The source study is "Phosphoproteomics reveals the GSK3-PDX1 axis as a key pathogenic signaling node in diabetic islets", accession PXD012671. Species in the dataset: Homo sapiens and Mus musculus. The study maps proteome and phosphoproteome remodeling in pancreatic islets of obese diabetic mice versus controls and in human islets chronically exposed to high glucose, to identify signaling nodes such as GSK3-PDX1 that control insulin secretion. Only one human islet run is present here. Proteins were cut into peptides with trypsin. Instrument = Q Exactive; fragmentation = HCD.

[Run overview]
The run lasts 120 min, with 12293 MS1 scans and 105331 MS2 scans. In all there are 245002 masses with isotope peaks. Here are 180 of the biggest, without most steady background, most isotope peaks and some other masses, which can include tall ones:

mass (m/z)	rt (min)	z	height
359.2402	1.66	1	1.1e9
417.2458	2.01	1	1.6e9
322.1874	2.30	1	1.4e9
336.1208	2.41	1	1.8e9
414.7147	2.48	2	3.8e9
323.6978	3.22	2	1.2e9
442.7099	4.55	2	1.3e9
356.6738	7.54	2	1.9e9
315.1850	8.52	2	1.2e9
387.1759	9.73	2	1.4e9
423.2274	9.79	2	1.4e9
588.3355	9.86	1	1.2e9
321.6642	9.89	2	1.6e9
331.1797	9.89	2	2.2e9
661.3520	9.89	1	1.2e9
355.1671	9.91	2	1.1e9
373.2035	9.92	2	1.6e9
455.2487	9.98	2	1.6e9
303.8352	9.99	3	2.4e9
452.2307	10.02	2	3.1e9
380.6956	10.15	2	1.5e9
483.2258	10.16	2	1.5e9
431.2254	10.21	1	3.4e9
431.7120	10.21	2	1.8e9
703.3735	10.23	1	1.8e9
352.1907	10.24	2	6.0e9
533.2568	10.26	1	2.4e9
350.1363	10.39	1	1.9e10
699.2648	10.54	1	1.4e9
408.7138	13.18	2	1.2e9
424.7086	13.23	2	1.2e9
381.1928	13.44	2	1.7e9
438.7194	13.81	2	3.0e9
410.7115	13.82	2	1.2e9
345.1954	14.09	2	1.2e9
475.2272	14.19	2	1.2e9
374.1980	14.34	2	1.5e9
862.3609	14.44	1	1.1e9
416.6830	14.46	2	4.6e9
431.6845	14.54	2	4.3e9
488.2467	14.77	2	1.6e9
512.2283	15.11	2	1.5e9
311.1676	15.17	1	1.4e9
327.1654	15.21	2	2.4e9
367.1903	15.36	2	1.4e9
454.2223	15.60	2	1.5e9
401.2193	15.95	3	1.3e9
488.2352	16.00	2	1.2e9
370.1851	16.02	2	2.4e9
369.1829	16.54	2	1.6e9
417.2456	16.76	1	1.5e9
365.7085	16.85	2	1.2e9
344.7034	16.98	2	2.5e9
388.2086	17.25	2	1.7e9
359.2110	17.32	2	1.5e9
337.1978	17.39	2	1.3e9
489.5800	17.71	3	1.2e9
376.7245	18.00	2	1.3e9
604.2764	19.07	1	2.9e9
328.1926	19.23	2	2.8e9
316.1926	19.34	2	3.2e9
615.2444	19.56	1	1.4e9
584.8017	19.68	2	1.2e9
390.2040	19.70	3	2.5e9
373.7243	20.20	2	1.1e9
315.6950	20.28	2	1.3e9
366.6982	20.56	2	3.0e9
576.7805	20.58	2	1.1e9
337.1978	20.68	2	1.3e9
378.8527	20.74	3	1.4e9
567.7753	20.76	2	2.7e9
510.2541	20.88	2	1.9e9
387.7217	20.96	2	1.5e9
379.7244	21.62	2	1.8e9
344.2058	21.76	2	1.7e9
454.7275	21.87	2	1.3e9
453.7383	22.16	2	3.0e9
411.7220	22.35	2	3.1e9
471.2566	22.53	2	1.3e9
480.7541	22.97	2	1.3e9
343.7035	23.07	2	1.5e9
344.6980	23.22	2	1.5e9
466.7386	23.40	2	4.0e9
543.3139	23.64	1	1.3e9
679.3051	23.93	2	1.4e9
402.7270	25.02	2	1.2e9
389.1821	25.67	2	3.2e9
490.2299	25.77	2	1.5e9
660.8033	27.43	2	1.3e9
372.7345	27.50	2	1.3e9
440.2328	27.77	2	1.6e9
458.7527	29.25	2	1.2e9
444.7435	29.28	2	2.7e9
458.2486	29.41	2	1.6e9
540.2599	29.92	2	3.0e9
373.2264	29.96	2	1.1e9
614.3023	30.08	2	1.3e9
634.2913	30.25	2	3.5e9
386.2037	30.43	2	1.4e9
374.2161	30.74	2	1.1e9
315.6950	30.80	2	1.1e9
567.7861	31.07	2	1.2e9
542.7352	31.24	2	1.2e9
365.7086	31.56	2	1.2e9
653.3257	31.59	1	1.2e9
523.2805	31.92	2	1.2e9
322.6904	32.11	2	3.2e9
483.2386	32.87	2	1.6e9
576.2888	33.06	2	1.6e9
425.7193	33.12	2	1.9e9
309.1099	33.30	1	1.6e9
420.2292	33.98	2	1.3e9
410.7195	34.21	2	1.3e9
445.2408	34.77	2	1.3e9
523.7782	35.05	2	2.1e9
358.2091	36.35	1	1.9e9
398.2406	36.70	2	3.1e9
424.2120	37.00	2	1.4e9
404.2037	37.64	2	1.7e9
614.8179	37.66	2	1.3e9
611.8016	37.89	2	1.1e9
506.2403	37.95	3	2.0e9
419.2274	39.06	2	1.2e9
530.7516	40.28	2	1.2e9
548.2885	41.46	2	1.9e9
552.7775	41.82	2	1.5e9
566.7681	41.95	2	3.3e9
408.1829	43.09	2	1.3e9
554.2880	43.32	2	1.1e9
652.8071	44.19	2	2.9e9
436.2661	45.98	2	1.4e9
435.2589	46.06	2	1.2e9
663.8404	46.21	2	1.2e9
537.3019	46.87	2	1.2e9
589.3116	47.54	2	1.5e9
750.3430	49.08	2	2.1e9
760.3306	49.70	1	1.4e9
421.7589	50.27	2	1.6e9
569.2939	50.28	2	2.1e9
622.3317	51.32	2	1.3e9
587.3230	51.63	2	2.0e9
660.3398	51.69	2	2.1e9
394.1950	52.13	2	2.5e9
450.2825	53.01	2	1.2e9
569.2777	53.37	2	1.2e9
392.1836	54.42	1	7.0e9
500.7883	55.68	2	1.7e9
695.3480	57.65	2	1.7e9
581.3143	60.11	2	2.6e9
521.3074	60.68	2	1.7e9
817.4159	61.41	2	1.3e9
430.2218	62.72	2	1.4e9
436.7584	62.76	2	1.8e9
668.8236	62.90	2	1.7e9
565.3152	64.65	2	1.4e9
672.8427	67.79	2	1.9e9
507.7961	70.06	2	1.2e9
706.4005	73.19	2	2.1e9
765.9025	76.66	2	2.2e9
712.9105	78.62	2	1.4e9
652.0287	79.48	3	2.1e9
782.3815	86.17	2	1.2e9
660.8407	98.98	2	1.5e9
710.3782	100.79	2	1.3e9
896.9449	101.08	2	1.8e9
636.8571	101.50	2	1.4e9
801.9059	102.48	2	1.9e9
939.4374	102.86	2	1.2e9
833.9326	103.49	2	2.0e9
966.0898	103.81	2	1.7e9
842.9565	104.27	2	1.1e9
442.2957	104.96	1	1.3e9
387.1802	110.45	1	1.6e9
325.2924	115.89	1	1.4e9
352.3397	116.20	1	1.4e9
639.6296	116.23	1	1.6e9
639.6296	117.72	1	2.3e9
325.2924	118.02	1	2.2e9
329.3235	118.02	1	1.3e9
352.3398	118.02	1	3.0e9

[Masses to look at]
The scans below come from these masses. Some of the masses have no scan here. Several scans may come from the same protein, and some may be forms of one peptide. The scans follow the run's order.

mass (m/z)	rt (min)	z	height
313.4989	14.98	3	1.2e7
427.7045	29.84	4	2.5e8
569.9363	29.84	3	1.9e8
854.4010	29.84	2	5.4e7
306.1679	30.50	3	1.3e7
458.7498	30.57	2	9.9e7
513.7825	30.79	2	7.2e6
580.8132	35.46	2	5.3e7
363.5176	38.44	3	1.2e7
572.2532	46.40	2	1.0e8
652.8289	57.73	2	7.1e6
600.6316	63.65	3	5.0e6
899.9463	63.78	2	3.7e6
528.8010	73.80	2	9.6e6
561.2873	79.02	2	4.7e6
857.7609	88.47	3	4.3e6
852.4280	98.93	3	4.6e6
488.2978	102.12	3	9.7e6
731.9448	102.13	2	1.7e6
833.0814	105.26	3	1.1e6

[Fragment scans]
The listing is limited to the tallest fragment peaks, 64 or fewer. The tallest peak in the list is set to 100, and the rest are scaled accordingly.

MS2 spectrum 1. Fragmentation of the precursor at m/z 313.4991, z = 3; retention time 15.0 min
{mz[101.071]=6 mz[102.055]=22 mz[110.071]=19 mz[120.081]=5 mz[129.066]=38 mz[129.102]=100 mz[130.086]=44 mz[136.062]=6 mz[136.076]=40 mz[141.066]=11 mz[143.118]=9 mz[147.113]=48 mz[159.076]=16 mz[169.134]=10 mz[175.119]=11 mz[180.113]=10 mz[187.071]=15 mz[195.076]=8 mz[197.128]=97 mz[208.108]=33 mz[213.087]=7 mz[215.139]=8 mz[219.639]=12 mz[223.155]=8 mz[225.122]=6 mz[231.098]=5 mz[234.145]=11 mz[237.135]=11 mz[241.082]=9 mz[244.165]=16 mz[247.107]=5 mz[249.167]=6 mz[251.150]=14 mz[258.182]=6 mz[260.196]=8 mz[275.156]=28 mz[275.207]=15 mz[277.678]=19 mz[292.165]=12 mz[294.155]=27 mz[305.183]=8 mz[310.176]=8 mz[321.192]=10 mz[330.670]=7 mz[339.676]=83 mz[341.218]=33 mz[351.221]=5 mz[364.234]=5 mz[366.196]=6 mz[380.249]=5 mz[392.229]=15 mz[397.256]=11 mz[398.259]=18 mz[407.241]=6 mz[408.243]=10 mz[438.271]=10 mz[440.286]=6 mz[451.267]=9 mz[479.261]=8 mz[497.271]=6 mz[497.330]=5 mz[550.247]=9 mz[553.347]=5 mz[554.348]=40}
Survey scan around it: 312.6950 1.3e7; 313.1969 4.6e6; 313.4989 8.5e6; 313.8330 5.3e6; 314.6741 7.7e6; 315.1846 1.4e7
Labelled peaks: 129.10 y1-H2O | 339.68 y5-H2O^2 | 147.11 y1 | 130.09 y1-NH3 | 136.08 immonium Y | 275.16 y4-H2O^2 | 102.06 a1 | 275.21 y2 | 219.64 y3^2 | 438.27 y3 | 550.25 int EEYK | 215.14 a2 | 258.18 y2-NH3 | 225.12 b2-H2O
Top hit: EIEEYKK
Certainty: 0.75
Close rivals: none
From: Small ribosomal subunit protein mS35 (MRPS35, P82673) (or a close relative), if the peptide is right

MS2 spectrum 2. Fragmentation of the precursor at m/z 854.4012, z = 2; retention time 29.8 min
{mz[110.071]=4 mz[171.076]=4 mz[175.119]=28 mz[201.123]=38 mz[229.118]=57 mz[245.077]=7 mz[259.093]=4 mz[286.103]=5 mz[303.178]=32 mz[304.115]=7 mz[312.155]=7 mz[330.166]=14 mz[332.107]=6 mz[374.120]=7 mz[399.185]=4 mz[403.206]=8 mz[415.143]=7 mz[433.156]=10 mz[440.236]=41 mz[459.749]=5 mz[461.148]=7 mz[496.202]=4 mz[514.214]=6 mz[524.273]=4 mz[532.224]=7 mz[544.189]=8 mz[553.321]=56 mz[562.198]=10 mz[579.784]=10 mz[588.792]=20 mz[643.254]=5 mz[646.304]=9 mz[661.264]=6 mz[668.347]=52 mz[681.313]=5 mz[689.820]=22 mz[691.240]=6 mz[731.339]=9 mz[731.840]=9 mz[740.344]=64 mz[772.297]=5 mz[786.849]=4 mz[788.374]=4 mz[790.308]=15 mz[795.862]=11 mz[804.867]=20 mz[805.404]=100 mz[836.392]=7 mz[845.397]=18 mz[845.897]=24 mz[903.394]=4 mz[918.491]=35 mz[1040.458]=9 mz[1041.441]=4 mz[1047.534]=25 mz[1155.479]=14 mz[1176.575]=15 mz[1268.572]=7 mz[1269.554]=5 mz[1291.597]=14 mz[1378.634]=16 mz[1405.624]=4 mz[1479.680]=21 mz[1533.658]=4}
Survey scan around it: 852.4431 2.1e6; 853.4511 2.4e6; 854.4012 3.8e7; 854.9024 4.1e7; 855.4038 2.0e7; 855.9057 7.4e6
Labelled peaks: 805.40 y6 | 740.34 y12^2 | 229.12 b2 | 553.32 y4 | 668.35 y5 | 440.24 y3 | 201.12 a2 | 918.49 y7 | 303.18 y2 | 175.12 y1 | 1047.53 y8 | 845.90 parent-H2O^2 13C | 689.82 y11^2 | 1479.68 y12 | 588.79 y9^2 | 804.87 y13^2 | 845.40 parent-H2O^2 | 1378.63 y11 | 1176.58 y9 | 790.31 b7 | 1155.48 b10 | 330.17 b3 | 1291.60 y10 | 795.86 y13-H2O^2 | 433.16 int ETSD | 579.78 y9-H2O^2 | 731.84 y12-H2O^2 13C | 731.34 y12-H2O^2 | 646.30 y10^2 | 1040.46 b9 | 304.12 int TSD | 1268.57 b11 | 532.22 b5 | 374.12 int DEE | 461.15 int SDEE | 245.08 int DE | 312.16 b3-H2O | 514.21 b5-H2O | 661.26 b6 | 332.11 int SDE | 286.10 int TSD-H2O | 459.75 y7^2 | 681.31 y11-NH3^2 | 772.30 b7-H2O | 643.25 b6-H2O | 1405.62 b12 | 399.19 b4-H2O | 788.37 y6-NH3 | 524.27 y8^2 | 110.07 immonium H | 259.09 int EE | 903.39 b8
Top hit: VETSDEEIHDLHQR
Certainty: 0.99
Close rivals: none
From: Epoxide hydrolase 1 (EPHX1, P07099)

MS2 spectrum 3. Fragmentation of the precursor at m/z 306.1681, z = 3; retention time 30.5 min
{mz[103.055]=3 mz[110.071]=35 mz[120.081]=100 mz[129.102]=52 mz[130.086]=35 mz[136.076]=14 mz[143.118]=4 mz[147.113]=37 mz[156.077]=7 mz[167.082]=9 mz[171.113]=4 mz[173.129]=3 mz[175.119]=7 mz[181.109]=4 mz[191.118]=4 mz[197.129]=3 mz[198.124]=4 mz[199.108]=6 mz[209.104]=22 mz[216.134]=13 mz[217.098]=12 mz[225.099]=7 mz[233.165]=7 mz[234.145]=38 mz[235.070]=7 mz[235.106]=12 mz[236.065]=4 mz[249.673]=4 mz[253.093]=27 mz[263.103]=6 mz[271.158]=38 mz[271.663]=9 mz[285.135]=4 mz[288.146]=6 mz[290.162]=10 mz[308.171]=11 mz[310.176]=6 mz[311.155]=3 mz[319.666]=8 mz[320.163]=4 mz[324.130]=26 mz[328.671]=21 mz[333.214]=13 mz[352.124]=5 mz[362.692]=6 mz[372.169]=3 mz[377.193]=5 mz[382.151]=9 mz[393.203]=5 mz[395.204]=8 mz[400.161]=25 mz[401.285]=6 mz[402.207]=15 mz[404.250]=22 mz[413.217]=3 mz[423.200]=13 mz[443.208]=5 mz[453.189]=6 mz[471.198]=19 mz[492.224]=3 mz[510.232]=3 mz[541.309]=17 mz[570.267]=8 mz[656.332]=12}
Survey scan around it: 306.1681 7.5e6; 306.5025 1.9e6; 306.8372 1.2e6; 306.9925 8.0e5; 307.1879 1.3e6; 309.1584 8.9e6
Labelled peaks: 120.08 immonium F | 129.10 y1-H2O | 271.16 y5^2 | 234.15 y2 | 147.11 y1 | 130.09 y1-NH3 | 110.07 immonium H | 253.09 int DH | 324.13 int DHA | 400.16 int FDH | 404.25 y4 | 209.10 int HA | 328.67 y6^2 | 471.20 int FDHA | 541.31 y5 | 402.21 y7^2 | 333.21 y3 | 423.20 int DHAV | 216.13 y2-H2O | 235.11 int FD-CO | 656.33 y6 | 308.17 int HAV | 319.67 y6-H2O^2 | 395.20 int HAVS | 225.10 int DH-CO | 233.17 a2 | 263.10 int FD | 393.20 y7-H2O^2 | 171.11 int AV | 181.11 y5^3 | 143.12 int AV-CO
Top hit: LFDHAVSK
Certainty: 0.99
Close rivals: none
From: Long-chain-fatty-acid--CoA ligase 4 (ACSL4, O60488)

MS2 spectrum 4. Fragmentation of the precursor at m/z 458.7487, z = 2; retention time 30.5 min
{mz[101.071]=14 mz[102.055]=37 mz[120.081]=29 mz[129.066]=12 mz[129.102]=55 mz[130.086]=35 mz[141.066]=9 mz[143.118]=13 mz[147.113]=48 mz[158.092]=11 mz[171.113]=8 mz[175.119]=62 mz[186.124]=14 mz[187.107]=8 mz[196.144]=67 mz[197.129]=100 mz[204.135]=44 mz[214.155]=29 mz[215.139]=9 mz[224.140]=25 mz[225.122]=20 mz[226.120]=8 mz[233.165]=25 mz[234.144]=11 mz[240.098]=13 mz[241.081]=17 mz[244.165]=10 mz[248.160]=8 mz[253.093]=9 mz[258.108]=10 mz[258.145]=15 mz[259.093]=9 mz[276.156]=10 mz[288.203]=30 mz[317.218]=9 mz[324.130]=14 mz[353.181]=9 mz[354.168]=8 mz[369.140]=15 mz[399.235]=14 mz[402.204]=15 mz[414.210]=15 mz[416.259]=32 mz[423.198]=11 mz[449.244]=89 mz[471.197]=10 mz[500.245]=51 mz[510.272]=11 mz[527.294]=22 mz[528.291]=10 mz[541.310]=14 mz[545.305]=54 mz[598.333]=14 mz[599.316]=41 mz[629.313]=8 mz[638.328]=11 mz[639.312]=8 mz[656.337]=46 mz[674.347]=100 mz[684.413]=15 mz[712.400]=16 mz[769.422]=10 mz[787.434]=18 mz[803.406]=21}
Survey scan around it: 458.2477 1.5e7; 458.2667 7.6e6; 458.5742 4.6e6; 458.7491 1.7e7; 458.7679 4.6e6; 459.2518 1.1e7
The same neutral mass as scan 3, in a different charge state and at about the same time. The peaks in common include scan 3's y1, y2, y5, y6 and y7^2.
Labelled peaks: 129.10 y1-H2O | 147.11 y1 | 656.34 y6 | 130.09 y1-NH3 | 120.08 immonium F | 233.17 a2 | 803.41 y7 | 402.20 y7^2 | 541.31 y5 | 234.14 y2 | 638.33 y6-H2O | 639.31 y6-NH3
Top hit: LFDHAVSK
Certainty: 0.90
Close rivals: none
From: Long-chain-fatty-acid--CoA ligase 4 (ACSL4, O60488)
Probable co-eluting peptide: QLEEQLR, 2+, precursor 458.25. Ions: 175.12 y1 | 288.20 y2 | 416.26 y3 | 545.31 y4 | 674.35 y5 | 787.43 y6

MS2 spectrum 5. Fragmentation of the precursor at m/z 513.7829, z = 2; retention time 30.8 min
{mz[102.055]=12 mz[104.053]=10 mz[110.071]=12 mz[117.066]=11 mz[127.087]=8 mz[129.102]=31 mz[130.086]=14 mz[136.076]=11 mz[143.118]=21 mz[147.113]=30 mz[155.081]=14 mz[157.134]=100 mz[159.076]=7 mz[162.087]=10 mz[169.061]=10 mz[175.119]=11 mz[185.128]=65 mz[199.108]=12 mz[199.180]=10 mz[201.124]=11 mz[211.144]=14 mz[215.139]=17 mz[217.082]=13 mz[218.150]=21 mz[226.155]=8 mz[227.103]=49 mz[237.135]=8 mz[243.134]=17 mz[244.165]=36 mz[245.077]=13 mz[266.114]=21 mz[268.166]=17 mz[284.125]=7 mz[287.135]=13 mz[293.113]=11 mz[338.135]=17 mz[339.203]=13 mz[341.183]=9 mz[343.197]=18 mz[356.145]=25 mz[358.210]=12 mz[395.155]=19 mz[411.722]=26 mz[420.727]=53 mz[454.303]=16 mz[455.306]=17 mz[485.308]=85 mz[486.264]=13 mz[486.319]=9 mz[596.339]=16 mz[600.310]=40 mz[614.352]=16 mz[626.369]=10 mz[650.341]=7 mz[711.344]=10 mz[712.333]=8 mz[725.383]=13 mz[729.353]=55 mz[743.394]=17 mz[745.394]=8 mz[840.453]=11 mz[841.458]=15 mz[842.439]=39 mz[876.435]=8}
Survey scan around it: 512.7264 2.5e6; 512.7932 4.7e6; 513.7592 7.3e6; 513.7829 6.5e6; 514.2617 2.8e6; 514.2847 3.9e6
Labelled peaks: no ion series assigned
Top hit: not identified

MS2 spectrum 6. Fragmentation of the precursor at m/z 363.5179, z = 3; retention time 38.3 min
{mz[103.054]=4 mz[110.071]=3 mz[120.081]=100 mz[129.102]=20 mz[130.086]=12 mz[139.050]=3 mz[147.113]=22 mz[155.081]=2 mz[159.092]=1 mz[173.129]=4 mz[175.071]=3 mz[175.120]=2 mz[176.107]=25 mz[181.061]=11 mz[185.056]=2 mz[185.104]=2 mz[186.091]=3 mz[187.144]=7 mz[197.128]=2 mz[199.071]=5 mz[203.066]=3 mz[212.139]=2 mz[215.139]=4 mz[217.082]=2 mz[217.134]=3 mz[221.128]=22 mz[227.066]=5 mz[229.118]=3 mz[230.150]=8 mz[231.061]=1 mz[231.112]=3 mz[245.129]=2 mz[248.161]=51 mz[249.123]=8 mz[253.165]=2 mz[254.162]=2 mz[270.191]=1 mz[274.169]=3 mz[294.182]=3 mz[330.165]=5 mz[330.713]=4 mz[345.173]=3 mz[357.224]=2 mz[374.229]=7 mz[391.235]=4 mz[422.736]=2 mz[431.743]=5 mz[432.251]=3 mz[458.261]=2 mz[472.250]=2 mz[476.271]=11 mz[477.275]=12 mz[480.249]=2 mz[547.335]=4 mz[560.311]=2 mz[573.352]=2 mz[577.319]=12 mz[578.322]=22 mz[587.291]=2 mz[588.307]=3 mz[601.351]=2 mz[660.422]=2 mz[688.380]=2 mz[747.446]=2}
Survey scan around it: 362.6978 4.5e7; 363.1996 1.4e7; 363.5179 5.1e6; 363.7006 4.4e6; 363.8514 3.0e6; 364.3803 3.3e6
Labelled peaks: 120.08 immonium F | 147.11 y1 | 129.10 y1-H2O | 130.09 y1-NH3 | 374.23 y6^2 | 227.07 b2 | 199.07 a2 | 431.74 y7^2 | 547.34 y4 | 330.71 y5^2 | 391.24 y3 | 274.17 y4^2 | 294.18 y2 | 660.42 y5 | 357.22 int SIR | 747.45 y6 | 472.25 int DSIR | 422.74 y7-H2O^2 | 480.25 y8^2
Top hit: ED[Dehydrated]DSIRPFK
Certainty: 0.60
Close rivals: EDD[Dehydrated]SIRPFK, 0.25
The peaks do not settle the modification site.
From: Epoxide hydrolase 1 (EPHX1, P07099)

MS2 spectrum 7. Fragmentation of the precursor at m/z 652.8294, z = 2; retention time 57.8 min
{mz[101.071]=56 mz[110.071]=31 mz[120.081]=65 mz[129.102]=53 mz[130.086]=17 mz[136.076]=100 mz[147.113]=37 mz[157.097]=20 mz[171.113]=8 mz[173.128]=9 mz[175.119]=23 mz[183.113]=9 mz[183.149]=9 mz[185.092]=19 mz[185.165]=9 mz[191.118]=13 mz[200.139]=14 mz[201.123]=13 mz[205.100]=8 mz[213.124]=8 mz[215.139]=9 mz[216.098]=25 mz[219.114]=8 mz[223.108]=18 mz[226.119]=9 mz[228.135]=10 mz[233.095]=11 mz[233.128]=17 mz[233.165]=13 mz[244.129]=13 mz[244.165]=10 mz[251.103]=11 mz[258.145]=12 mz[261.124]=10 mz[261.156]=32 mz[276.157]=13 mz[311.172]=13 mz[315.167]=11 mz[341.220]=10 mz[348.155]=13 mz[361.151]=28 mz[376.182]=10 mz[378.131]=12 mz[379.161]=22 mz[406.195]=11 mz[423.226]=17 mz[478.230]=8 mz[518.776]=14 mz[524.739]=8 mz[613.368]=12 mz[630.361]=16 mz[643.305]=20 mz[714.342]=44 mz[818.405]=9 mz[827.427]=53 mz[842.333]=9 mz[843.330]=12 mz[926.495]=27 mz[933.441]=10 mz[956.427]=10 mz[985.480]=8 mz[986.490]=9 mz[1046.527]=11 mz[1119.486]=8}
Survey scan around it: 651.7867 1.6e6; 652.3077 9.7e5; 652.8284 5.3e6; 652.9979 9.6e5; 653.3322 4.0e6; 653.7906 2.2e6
Labelled peaks: no ion series assigned
Top hit: no peptide assigned

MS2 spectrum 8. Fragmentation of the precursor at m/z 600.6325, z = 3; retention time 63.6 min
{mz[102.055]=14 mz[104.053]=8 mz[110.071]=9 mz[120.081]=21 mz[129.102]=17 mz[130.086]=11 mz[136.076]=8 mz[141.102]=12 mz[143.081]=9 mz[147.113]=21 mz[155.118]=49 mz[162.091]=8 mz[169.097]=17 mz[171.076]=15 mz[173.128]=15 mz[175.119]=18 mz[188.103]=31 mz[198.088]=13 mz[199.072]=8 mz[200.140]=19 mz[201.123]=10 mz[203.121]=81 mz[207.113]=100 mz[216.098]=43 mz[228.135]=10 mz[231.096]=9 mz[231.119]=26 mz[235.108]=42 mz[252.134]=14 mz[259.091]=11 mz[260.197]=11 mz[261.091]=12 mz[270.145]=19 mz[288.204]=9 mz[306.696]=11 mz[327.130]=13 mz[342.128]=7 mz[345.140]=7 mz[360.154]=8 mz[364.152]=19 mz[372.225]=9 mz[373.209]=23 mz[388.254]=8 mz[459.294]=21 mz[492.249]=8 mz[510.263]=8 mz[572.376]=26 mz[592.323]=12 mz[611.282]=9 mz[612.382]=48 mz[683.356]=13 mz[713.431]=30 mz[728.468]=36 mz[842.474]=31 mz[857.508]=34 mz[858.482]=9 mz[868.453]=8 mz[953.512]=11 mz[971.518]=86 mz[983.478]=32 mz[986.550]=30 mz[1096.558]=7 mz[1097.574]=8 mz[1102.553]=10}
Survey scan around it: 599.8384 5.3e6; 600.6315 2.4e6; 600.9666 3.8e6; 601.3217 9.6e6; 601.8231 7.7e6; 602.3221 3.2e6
Labelled peaks: 207.11 a2 | 235.11 b2 | 983.48 y9 | 373.21 y3 | 120.08 immonium F | 147.11 y1 | 364.15 b3 | 270.15 int PAT | 129.10 y1-H2O | 102.06 immonium E | 252.13 int PAT-H2O | 683.36 y13^2 | 130.09 y1-NH3 | 110.07 immonium H | 492.25 y9^2 | 868.45 y8 | 510.26 y4 | 1096.56 y10
Top hit: SFEAPATIN[Deamidated]SASLHPEK
Certainty: 0.99
Close rivals: none
From: Serine-threonine kinase receptor-associated protein (STRAP, Q9Y3F4)

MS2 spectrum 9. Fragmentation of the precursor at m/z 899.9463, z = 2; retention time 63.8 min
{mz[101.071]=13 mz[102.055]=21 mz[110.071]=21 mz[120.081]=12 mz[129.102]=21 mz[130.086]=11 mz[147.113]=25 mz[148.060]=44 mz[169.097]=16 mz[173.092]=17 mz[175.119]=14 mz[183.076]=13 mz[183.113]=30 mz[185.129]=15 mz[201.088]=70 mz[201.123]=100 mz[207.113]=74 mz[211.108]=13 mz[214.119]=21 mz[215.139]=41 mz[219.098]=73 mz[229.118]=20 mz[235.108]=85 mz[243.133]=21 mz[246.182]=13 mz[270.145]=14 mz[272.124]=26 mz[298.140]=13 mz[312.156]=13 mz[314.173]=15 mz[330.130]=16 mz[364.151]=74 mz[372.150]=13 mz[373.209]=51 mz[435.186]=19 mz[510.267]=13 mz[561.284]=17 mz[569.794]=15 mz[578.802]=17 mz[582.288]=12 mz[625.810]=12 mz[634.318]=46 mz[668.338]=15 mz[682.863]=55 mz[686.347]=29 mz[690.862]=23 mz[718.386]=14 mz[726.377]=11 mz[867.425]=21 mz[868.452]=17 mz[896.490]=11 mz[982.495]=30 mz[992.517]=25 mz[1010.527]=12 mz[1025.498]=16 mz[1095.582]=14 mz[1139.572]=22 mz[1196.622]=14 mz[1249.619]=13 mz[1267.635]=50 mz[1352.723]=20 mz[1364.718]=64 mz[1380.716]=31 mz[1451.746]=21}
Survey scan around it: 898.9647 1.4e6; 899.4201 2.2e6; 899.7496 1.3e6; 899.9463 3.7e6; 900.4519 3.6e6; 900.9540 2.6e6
Against scan 8, the neutral mass is about 1.00 Da lighter. Recurring here: scan 8's b2, b3, y1, y3, y4 and y8. Moved by the same mass, divided by the ion's charge: scan 8's y9 to 982.50, y10 to 1095.58, y13^2 to 682.86.
Labelled peaks: 235.11 b2 | 364.15 b3 | 207.11 a2 | 1364.72 y13 | 682.86 y13^2 | 373.21 y3 | 982.50 y9 | 147.11 y1 | 102.06 immonium E | 110.07 immonium H | 129.10 y1-H2O | 435.19 b4 | 868.45 y8 | 1196.62 y11 | 270.15 int PAT | 1095.58 y10 | 718.39 y14^2 | 298.14 int EAP | 510.27 y4 | 120.08 immonium F | 130.09 y1-NH3
Top hit: SFEAPATINSASLHPEK
Certainty: 0.90
Close rivals: none
From: Serine-threonine kinase receptor-associated protein (STRAP, Q9Y3F4)

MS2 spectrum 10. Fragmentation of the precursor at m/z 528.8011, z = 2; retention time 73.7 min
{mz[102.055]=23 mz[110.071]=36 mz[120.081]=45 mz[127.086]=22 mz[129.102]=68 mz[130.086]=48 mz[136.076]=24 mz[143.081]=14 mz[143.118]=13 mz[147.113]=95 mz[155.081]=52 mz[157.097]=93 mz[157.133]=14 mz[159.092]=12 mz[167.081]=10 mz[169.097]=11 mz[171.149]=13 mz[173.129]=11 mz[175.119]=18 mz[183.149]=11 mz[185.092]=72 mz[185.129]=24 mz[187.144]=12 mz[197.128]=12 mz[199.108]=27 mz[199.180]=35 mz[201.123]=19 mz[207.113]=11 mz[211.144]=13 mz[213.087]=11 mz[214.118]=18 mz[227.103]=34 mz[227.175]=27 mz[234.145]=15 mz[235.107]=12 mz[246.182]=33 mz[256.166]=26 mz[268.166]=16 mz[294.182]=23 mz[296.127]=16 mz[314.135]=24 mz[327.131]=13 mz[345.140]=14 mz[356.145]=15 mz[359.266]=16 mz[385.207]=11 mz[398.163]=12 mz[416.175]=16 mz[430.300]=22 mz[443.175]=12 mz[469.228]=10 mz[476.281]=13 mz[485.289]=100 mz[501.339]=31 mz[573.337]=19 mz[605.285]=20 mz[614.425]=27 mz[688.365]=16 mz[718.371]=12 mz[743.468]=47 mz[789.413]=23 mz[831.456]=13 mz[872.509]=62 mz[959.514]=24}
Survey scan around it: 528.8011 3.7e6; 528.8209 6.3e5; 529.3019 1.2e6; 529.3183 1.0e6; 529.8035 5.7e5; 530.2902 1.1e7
Labelled peaks: 485.29 y9^2 | 147.11 y1 | 157.10 a2 | 185.09 b2 | 129.10 y1-H2O | 872.51 y8 | 130.09 y1-NH3 | 743.47 y7 | 227.10 int PE | 246.18 y2 | 501.34 y5 | 614.43 y6 | 199.11 int PE-CO | 256.17 int LAA | 185.13 int LA | 314.14 b3 | 102.06 immonium E | 430.30 y4 | 359.27 y3 | 296.13 b3-H2O | 356.15 int PEE | 157.13 int LA-CO | 143.08 int AA | 476.28 y9-H2O^2 | 443.18 b4 | 385.21 int ELAA | 167.08 b2-H2O | 469.23 int PEEL
Top hit: SPEELAALVK
Certainty: 0.99
Close rivals: none
From: Geranylgeranyl transferase type-2 subunit alpha (RABGGTA, Q92696)

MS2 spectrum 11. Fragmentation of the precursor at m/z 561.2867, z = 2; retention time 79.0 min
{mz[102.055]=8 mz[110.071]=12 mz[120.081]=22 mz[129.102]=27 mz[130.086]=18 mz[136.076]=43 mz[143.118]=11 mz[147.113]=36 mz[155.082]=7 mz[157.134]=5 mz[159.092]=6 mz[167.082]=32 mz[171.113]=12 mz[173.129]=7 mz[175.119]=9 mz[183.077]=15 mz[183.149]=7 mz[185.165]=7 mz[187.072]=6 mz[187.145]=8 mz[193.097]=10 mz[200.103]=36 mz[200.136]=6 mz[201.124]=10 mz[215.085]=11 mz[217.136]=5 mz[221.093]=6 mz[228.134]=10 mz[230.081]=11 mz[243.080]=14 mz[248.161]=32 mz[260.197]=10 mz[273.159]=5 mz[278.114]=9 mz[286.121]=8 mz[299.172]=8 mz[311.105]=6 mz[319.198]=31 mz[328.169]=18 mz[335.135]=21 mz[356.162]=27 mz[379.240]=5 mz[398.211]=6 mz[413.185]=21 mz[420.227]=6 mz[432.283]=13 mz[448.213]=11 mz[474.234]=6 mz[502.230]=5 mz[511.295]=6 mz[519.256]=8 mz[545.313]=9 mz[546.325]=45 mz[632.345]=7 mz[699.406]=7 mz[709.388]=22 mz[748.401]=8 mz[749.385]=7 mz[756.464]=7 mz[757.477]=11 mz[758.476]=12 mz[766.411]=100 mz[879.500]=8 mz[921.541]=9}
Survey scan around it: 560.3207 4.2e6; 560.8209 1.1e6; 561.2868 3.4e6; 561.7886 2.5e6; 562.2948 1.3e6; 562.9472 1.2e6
Labelled peaks: 766.41 y7 | 546.33 y5 | 136.08 immonium Y | 147.11 y1 | 248.16 y2 | 319.20 y3 | 129.10 y1-H2O | 356.16 b3 | 709.39 y6 | 413.19 b4 | 335.14 int GYN | 328.17 a3 | 130.09 y1-NH3 | 243.08 b2 | 432.28 y4 | 171.11 int IG | 143.12 int IG-CO | 215.09 a2 | 193.10 int GY-CO | 228.13 int NL | 278.11 int YN | 879.50 y8 | 748.40 y7-H2O | 299.17 int NLA | 749.39 y7-NH3 | 221.09 int GY
Top hit: [Gln->pyro-Glu]-QMIGYNLATK
Certainty: 0.99
Close rivals: none
From: Succinate--CoA ligase [GDP-forming] subunit beta, mitochondrial (SUCLG2, Q96I99)

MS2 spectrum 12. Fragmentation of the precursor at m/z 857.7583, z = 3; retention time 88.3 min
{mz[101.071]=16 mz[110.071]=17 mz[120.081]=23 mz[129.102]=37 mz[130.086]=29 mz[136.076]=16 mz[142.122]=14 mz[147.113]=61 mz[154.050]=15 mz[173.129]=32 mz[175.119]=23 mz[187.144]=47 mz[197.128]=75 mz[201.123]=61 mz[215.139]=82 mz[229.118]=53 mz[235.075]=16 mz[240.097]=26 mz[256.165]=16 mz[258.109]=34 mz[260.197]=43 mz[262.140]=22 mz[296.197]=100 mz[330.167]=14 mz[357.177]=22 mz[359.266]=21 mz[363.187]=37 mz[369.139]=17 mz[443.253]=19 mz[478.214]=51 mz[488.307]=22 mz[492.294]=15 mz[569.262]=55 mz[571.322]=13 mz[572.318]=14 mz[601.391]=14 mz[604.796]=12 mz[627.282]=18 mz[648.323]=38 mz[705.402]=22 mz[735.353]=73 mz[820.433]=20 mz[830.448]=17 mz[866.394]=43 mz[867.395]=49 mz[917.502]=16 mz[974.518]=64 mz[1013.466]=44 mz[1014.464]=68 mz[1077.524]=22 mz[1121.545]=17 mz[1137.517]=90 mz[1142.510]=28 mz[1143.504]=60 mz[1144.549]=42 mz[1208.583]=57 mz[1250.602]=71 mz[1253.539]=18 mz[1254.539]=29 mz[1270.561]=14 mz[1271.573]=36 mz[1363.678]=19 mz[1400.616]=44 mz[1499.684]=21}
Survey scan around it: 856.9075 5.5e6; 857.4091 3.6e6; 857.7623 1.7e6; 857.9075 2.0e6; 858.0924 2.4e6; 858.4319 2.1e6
Labelled peaks: 1137.52 b11 | 1250.60 b12 | 974.52 y9 | 147.11 y1 | 1208.58 y11 | 569.26 b11^2 | 260.20 y2 | 129.10 y1-H2O | 130.09 y1-NH3 | 488.31 y4 | 705.40 b7 | 359.27 y3 | 820.43 b8 | 1363.68 b13 | 1121.55 y10 | 110.07 immonium H | 256.17 b3 | 917.50 y8 | 492.29 b5 | 601.39 y5 | 604.80 y11^2
Top hit: AAIVHNVDSDDLISM[Oxidation]GSNDIEVLK
Certainty: 0.99
Close rivals: none
From: E3 ubiquitin-protein ligase RNF13 (RNF13, O43567)
Probable co-eluting peptide: LTVEQEFMSGIDTDK, 2+, precursor 856.91. Ions: 215.14 b2 | 262.14 y2 | 363.19 y3 | 443.25 b4 | 478.21 y4 | 648.32 y6 | 735.35 y7 | 866.39 y8 | 1013.47 y9 | 1142.51 y10 | 1270.56 y11

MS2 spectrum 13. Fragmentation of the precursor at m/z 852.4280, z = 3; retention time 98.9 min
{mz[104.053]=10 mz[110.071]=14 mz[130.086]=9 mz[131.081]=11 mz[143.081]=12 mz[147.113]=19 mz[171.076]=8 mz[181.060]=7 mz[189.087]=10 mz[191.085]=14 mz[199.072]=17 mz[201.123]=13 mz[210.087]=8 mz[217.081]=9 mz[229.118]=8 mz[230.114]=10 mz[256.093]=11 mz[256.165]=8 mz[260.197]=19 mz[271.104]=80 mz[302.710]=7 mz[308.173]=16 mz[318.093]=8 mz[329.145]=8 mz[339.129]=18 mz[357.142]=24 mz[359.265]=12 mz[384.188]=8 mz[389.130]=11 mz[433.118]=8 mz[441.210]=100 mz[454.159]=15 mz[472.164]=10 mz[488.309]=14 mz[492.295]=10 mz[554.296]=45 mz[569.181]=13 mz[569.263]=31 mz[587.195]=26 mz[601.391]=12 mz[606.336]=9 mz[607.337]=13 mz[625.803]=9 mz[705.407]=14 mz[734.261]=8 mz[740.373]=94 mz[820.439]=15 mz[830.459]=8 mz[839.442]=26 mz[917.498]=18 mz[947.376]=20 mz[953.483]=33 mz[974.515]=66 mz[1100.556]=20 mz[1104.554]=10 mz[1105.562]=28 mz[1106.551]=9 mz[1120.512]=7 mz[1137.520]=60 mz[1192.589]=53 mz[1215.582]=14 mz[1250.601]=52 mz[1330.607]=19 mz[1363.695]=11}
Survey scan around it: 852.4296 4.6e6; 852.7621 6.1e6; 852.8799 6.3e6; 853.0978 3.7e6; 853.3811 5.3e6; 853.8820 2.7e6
Relative to scan 12, this peptide measures about 15.99 Da lighter. The peaks in common include that scan's b13, y1, y2, y3, y4, y5, y8 and y9. Shifted by that mass: scan 12's y10 to 1105.56, y11 to 1192.59.
Labelled peaks: 974.52 y9 | 1137.52 b11 | 1192.59 y11 | 1250.60 b12 | 569.26 b11^2 | 1105.56 y10 | 147.11 y1 | 260.20 y2 | 917.50 y8 | 820.44 b8 | 110.07 immonium H | 705.41 b7 | 488.31 y4 | 359.27 y3 | 143.08 b2 | 601.39 y5 | 1363.70 b13 | 104.05 immonium M | 492.30 b5 | 130.09 y1-NH3 | 625.80 b12^2 | 606.34 b6 | 830.46 y7 | 329.15 int NVD | 256.17 b3 | 318.09 int DSD | 433.12 int DSDD
Top hit: AAIVHNVDSDDLISMGSNDIEVLK
Certainty: 0.99
Close rivals: none
From: E3 ubiquitin-protein ligase RNF13 (RNF13, O43567)

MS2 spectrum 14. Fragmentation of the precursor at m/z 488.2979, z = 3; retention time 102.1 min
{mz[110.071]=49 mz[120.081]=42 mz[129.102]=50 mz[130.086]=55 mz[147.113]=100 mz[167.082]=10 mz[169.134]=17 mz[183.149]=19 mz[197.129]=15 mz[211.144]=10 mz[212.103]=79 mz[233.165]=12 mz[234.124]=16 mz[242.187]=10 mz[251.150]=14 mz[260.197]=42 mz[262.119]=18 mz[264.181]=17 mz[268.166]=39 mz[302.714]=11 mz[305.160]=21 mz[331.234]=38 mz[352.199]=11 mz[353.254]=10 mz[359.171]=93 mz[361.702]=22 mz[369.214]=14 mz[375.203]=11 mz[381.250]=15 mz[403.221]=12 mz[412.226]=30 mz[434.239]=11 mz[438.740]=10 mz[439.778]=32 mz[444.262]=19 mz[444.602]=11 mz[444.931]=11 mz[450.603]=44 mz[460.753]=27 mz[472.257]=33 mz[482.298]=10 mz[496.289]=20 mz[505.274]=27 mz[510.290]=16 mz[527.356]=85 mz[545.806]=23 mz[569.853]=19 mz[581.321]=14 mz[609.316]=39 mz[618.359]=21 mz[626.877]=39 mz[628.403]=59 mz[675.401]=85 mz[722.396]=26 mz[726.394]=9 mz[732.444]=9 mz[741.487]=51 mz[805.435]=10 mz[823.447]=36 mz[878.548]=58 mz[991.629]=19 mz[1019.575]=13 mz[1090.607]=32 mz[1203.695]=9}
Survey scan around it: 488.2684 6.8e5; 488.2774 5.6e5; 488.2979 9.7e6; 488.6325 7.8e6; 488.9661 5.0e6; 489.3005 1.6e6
Labelled peaks: 147.11 y1 | 359.17 int PNF | 675.40 y12^2 | 527.36 y5 | 212.10 int PN | 628.40 y6 | 878.55 y8 | 130.09 y1-NH3 | 741.49 y7 | 129.10 y1-H2O | 110.07 immonium H | 450.60 y12^3 | 260.20 y2 | 120.08 immonium F | 609.32 int PNFLH | 626.88 y11^2 | 268.17 int PVA | 331.23 y3 | 472.26 b4 | 439.78 y8^2 | 722.40 b6 | 361.70 b6^2 | 618.36 y11-NH3^2 | 183.15 a2 | 991.63 y9 | 569.85 y10^2 | 444.26 a4 | 262.12 int NF | 264.18 y5^2 | 169.13 int PV-CO | 234.12 int NF-CO | 197.13 int PV | 381.25 int PVAI | 251.15 int LH | 369.21 int TPVA | 375.20 int NFL | 352.20 int HLT | 482.30 parent-H2O^3 | 211.14 b2 | 242.19 y2-H2O | 1203.70 b11
Top hit: IPNFLHLTPVAIK
Certainty: 0.99
Close rivals: none
From: Small ribosomal subunit protein mS35 (MRPS35, P82673)

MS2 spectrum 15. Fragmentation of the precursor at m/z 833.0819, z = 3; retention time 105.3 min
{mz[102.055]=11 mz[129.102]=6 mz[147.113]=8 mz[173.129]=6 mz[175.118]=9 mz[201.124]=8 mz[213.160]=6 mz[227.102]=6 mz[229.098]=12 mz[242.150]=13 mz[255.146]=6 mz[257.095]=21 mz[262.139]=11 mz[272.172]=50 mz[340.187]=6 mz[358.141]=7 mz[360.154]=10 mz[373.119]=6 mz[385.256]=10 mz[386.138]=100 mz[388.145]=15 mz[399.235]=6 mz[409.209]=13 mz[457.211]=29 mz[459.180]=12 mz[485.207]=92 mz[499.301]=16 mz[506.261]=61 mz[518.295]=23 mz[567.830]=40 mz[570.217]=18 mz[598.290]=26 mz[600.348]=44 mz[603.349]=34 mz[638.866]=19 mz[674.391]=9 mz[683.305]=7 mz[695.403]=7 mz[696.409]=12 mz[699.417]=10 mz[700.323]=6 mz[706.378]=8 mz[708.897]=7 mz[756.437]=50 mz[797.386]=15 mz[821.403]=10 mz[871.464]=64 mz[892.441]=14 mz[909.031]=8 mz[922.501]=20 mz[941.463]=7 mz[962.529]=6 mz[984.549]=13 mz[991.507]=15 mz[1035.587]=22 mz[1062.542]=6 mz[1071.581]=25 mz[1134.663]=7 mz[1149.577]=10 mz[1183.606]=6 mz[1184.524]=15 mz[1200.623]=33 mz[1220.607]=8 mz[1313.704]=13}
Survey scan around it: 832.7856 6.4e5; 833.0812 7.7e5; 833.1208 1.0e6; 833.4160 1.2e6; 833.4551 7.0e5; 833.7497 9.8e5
Labelled peaks: 386.14 b3 | 485.21 b4 | 871.46 y8 | 272.17 y2 | 756.44 y7 | 600.35 y5 | 1200.62 y11 | 457.21 a4 | 598.29 b5 | 1071.58 y10 | 257.10 b2 | 499.30 y4 | 797.39 b7 | 1184.52 b11 | 388.15 int ASDN | 242.15 int LQ | 1313.70 y12 | 984.55 y9 | 229.10 a2 | 102.06 immonium E | 385.26 y3 | 699.42 y6 | 175.12 y1 | 201.12 int SL | 358.14 a3 | 941.46 y18-H2O^2 | 1183.61 y11-NH3 | 255.15 y2-NH3 | 213.16 int VL | 173.13 int SL-CO
Top hit: C[Pyro-carbamidomethyl]LEVLQASDNAIESLDGVTNLPR
Certainty: 0.75
Close rivals: none
From: Geranylgeranyl transferase type-2 subunit alpha (RABGGTA, Q92696), if the peptide is right

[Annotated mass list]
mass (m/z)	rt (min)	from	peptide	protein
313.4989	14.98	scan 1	EIEEYKK (uncertain)	MRPS35 (or a close relative), if the peptide is right
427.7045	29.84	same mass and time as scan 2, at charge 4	VETSDEEIHDLHQR	EPHX1
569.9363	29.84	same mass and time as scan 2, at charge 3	VETSDEEIHDLHQR	EPHX1
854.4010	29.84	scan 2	VETSDEEIHDLHQR	EPHX1
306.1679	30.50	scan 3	LFDHAVSK	ACSL4
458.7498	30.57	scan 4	LFDHAVSK	ACSL4
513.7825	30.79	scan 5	unassigned	-
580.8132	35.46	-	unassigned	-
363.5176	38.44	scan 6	ED[Dehydrated]DSIRPFK (site uncertain)	EPHX1
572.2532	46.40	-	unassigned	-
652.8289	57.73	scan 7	unassigned	-
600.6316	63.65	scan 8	SFEAPATIN[Deamidated]SASLHPEK	STRAP
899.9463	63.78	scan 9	SFEAPATINSASLHPEK	STRAP
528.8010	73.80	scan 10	SPEELAALVK	RABGGTA
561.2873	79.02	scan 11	[Gln->pyro-Glu]-QMIGYNLATK	SUCLG2
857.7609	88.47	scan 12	AAIVHNVDSDDLISM[Oxidation]GSNDIEVLK	RNF13
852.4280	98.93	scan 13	AAIVHNVDSDDLISMGSNDIEVLK	RNF13
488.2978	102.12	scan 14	IPNFLHLTPVAIK	MRPS35
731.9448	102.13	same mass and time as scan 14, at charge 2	IPNFLHLTPVAIK	MRPS35
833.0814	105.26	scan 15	C[Pyro-carbamidomethyl]LEVLQASDNAIESLDGVTNLPR (uncertain)	RABGGTA, if the peptide is right

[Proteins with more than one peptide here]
- Scans 2 and 6: 2 peptides of Epoxide hydrolase 1 (EPHX1, P07099). These scans cover residues 44-66 of its 455 residues.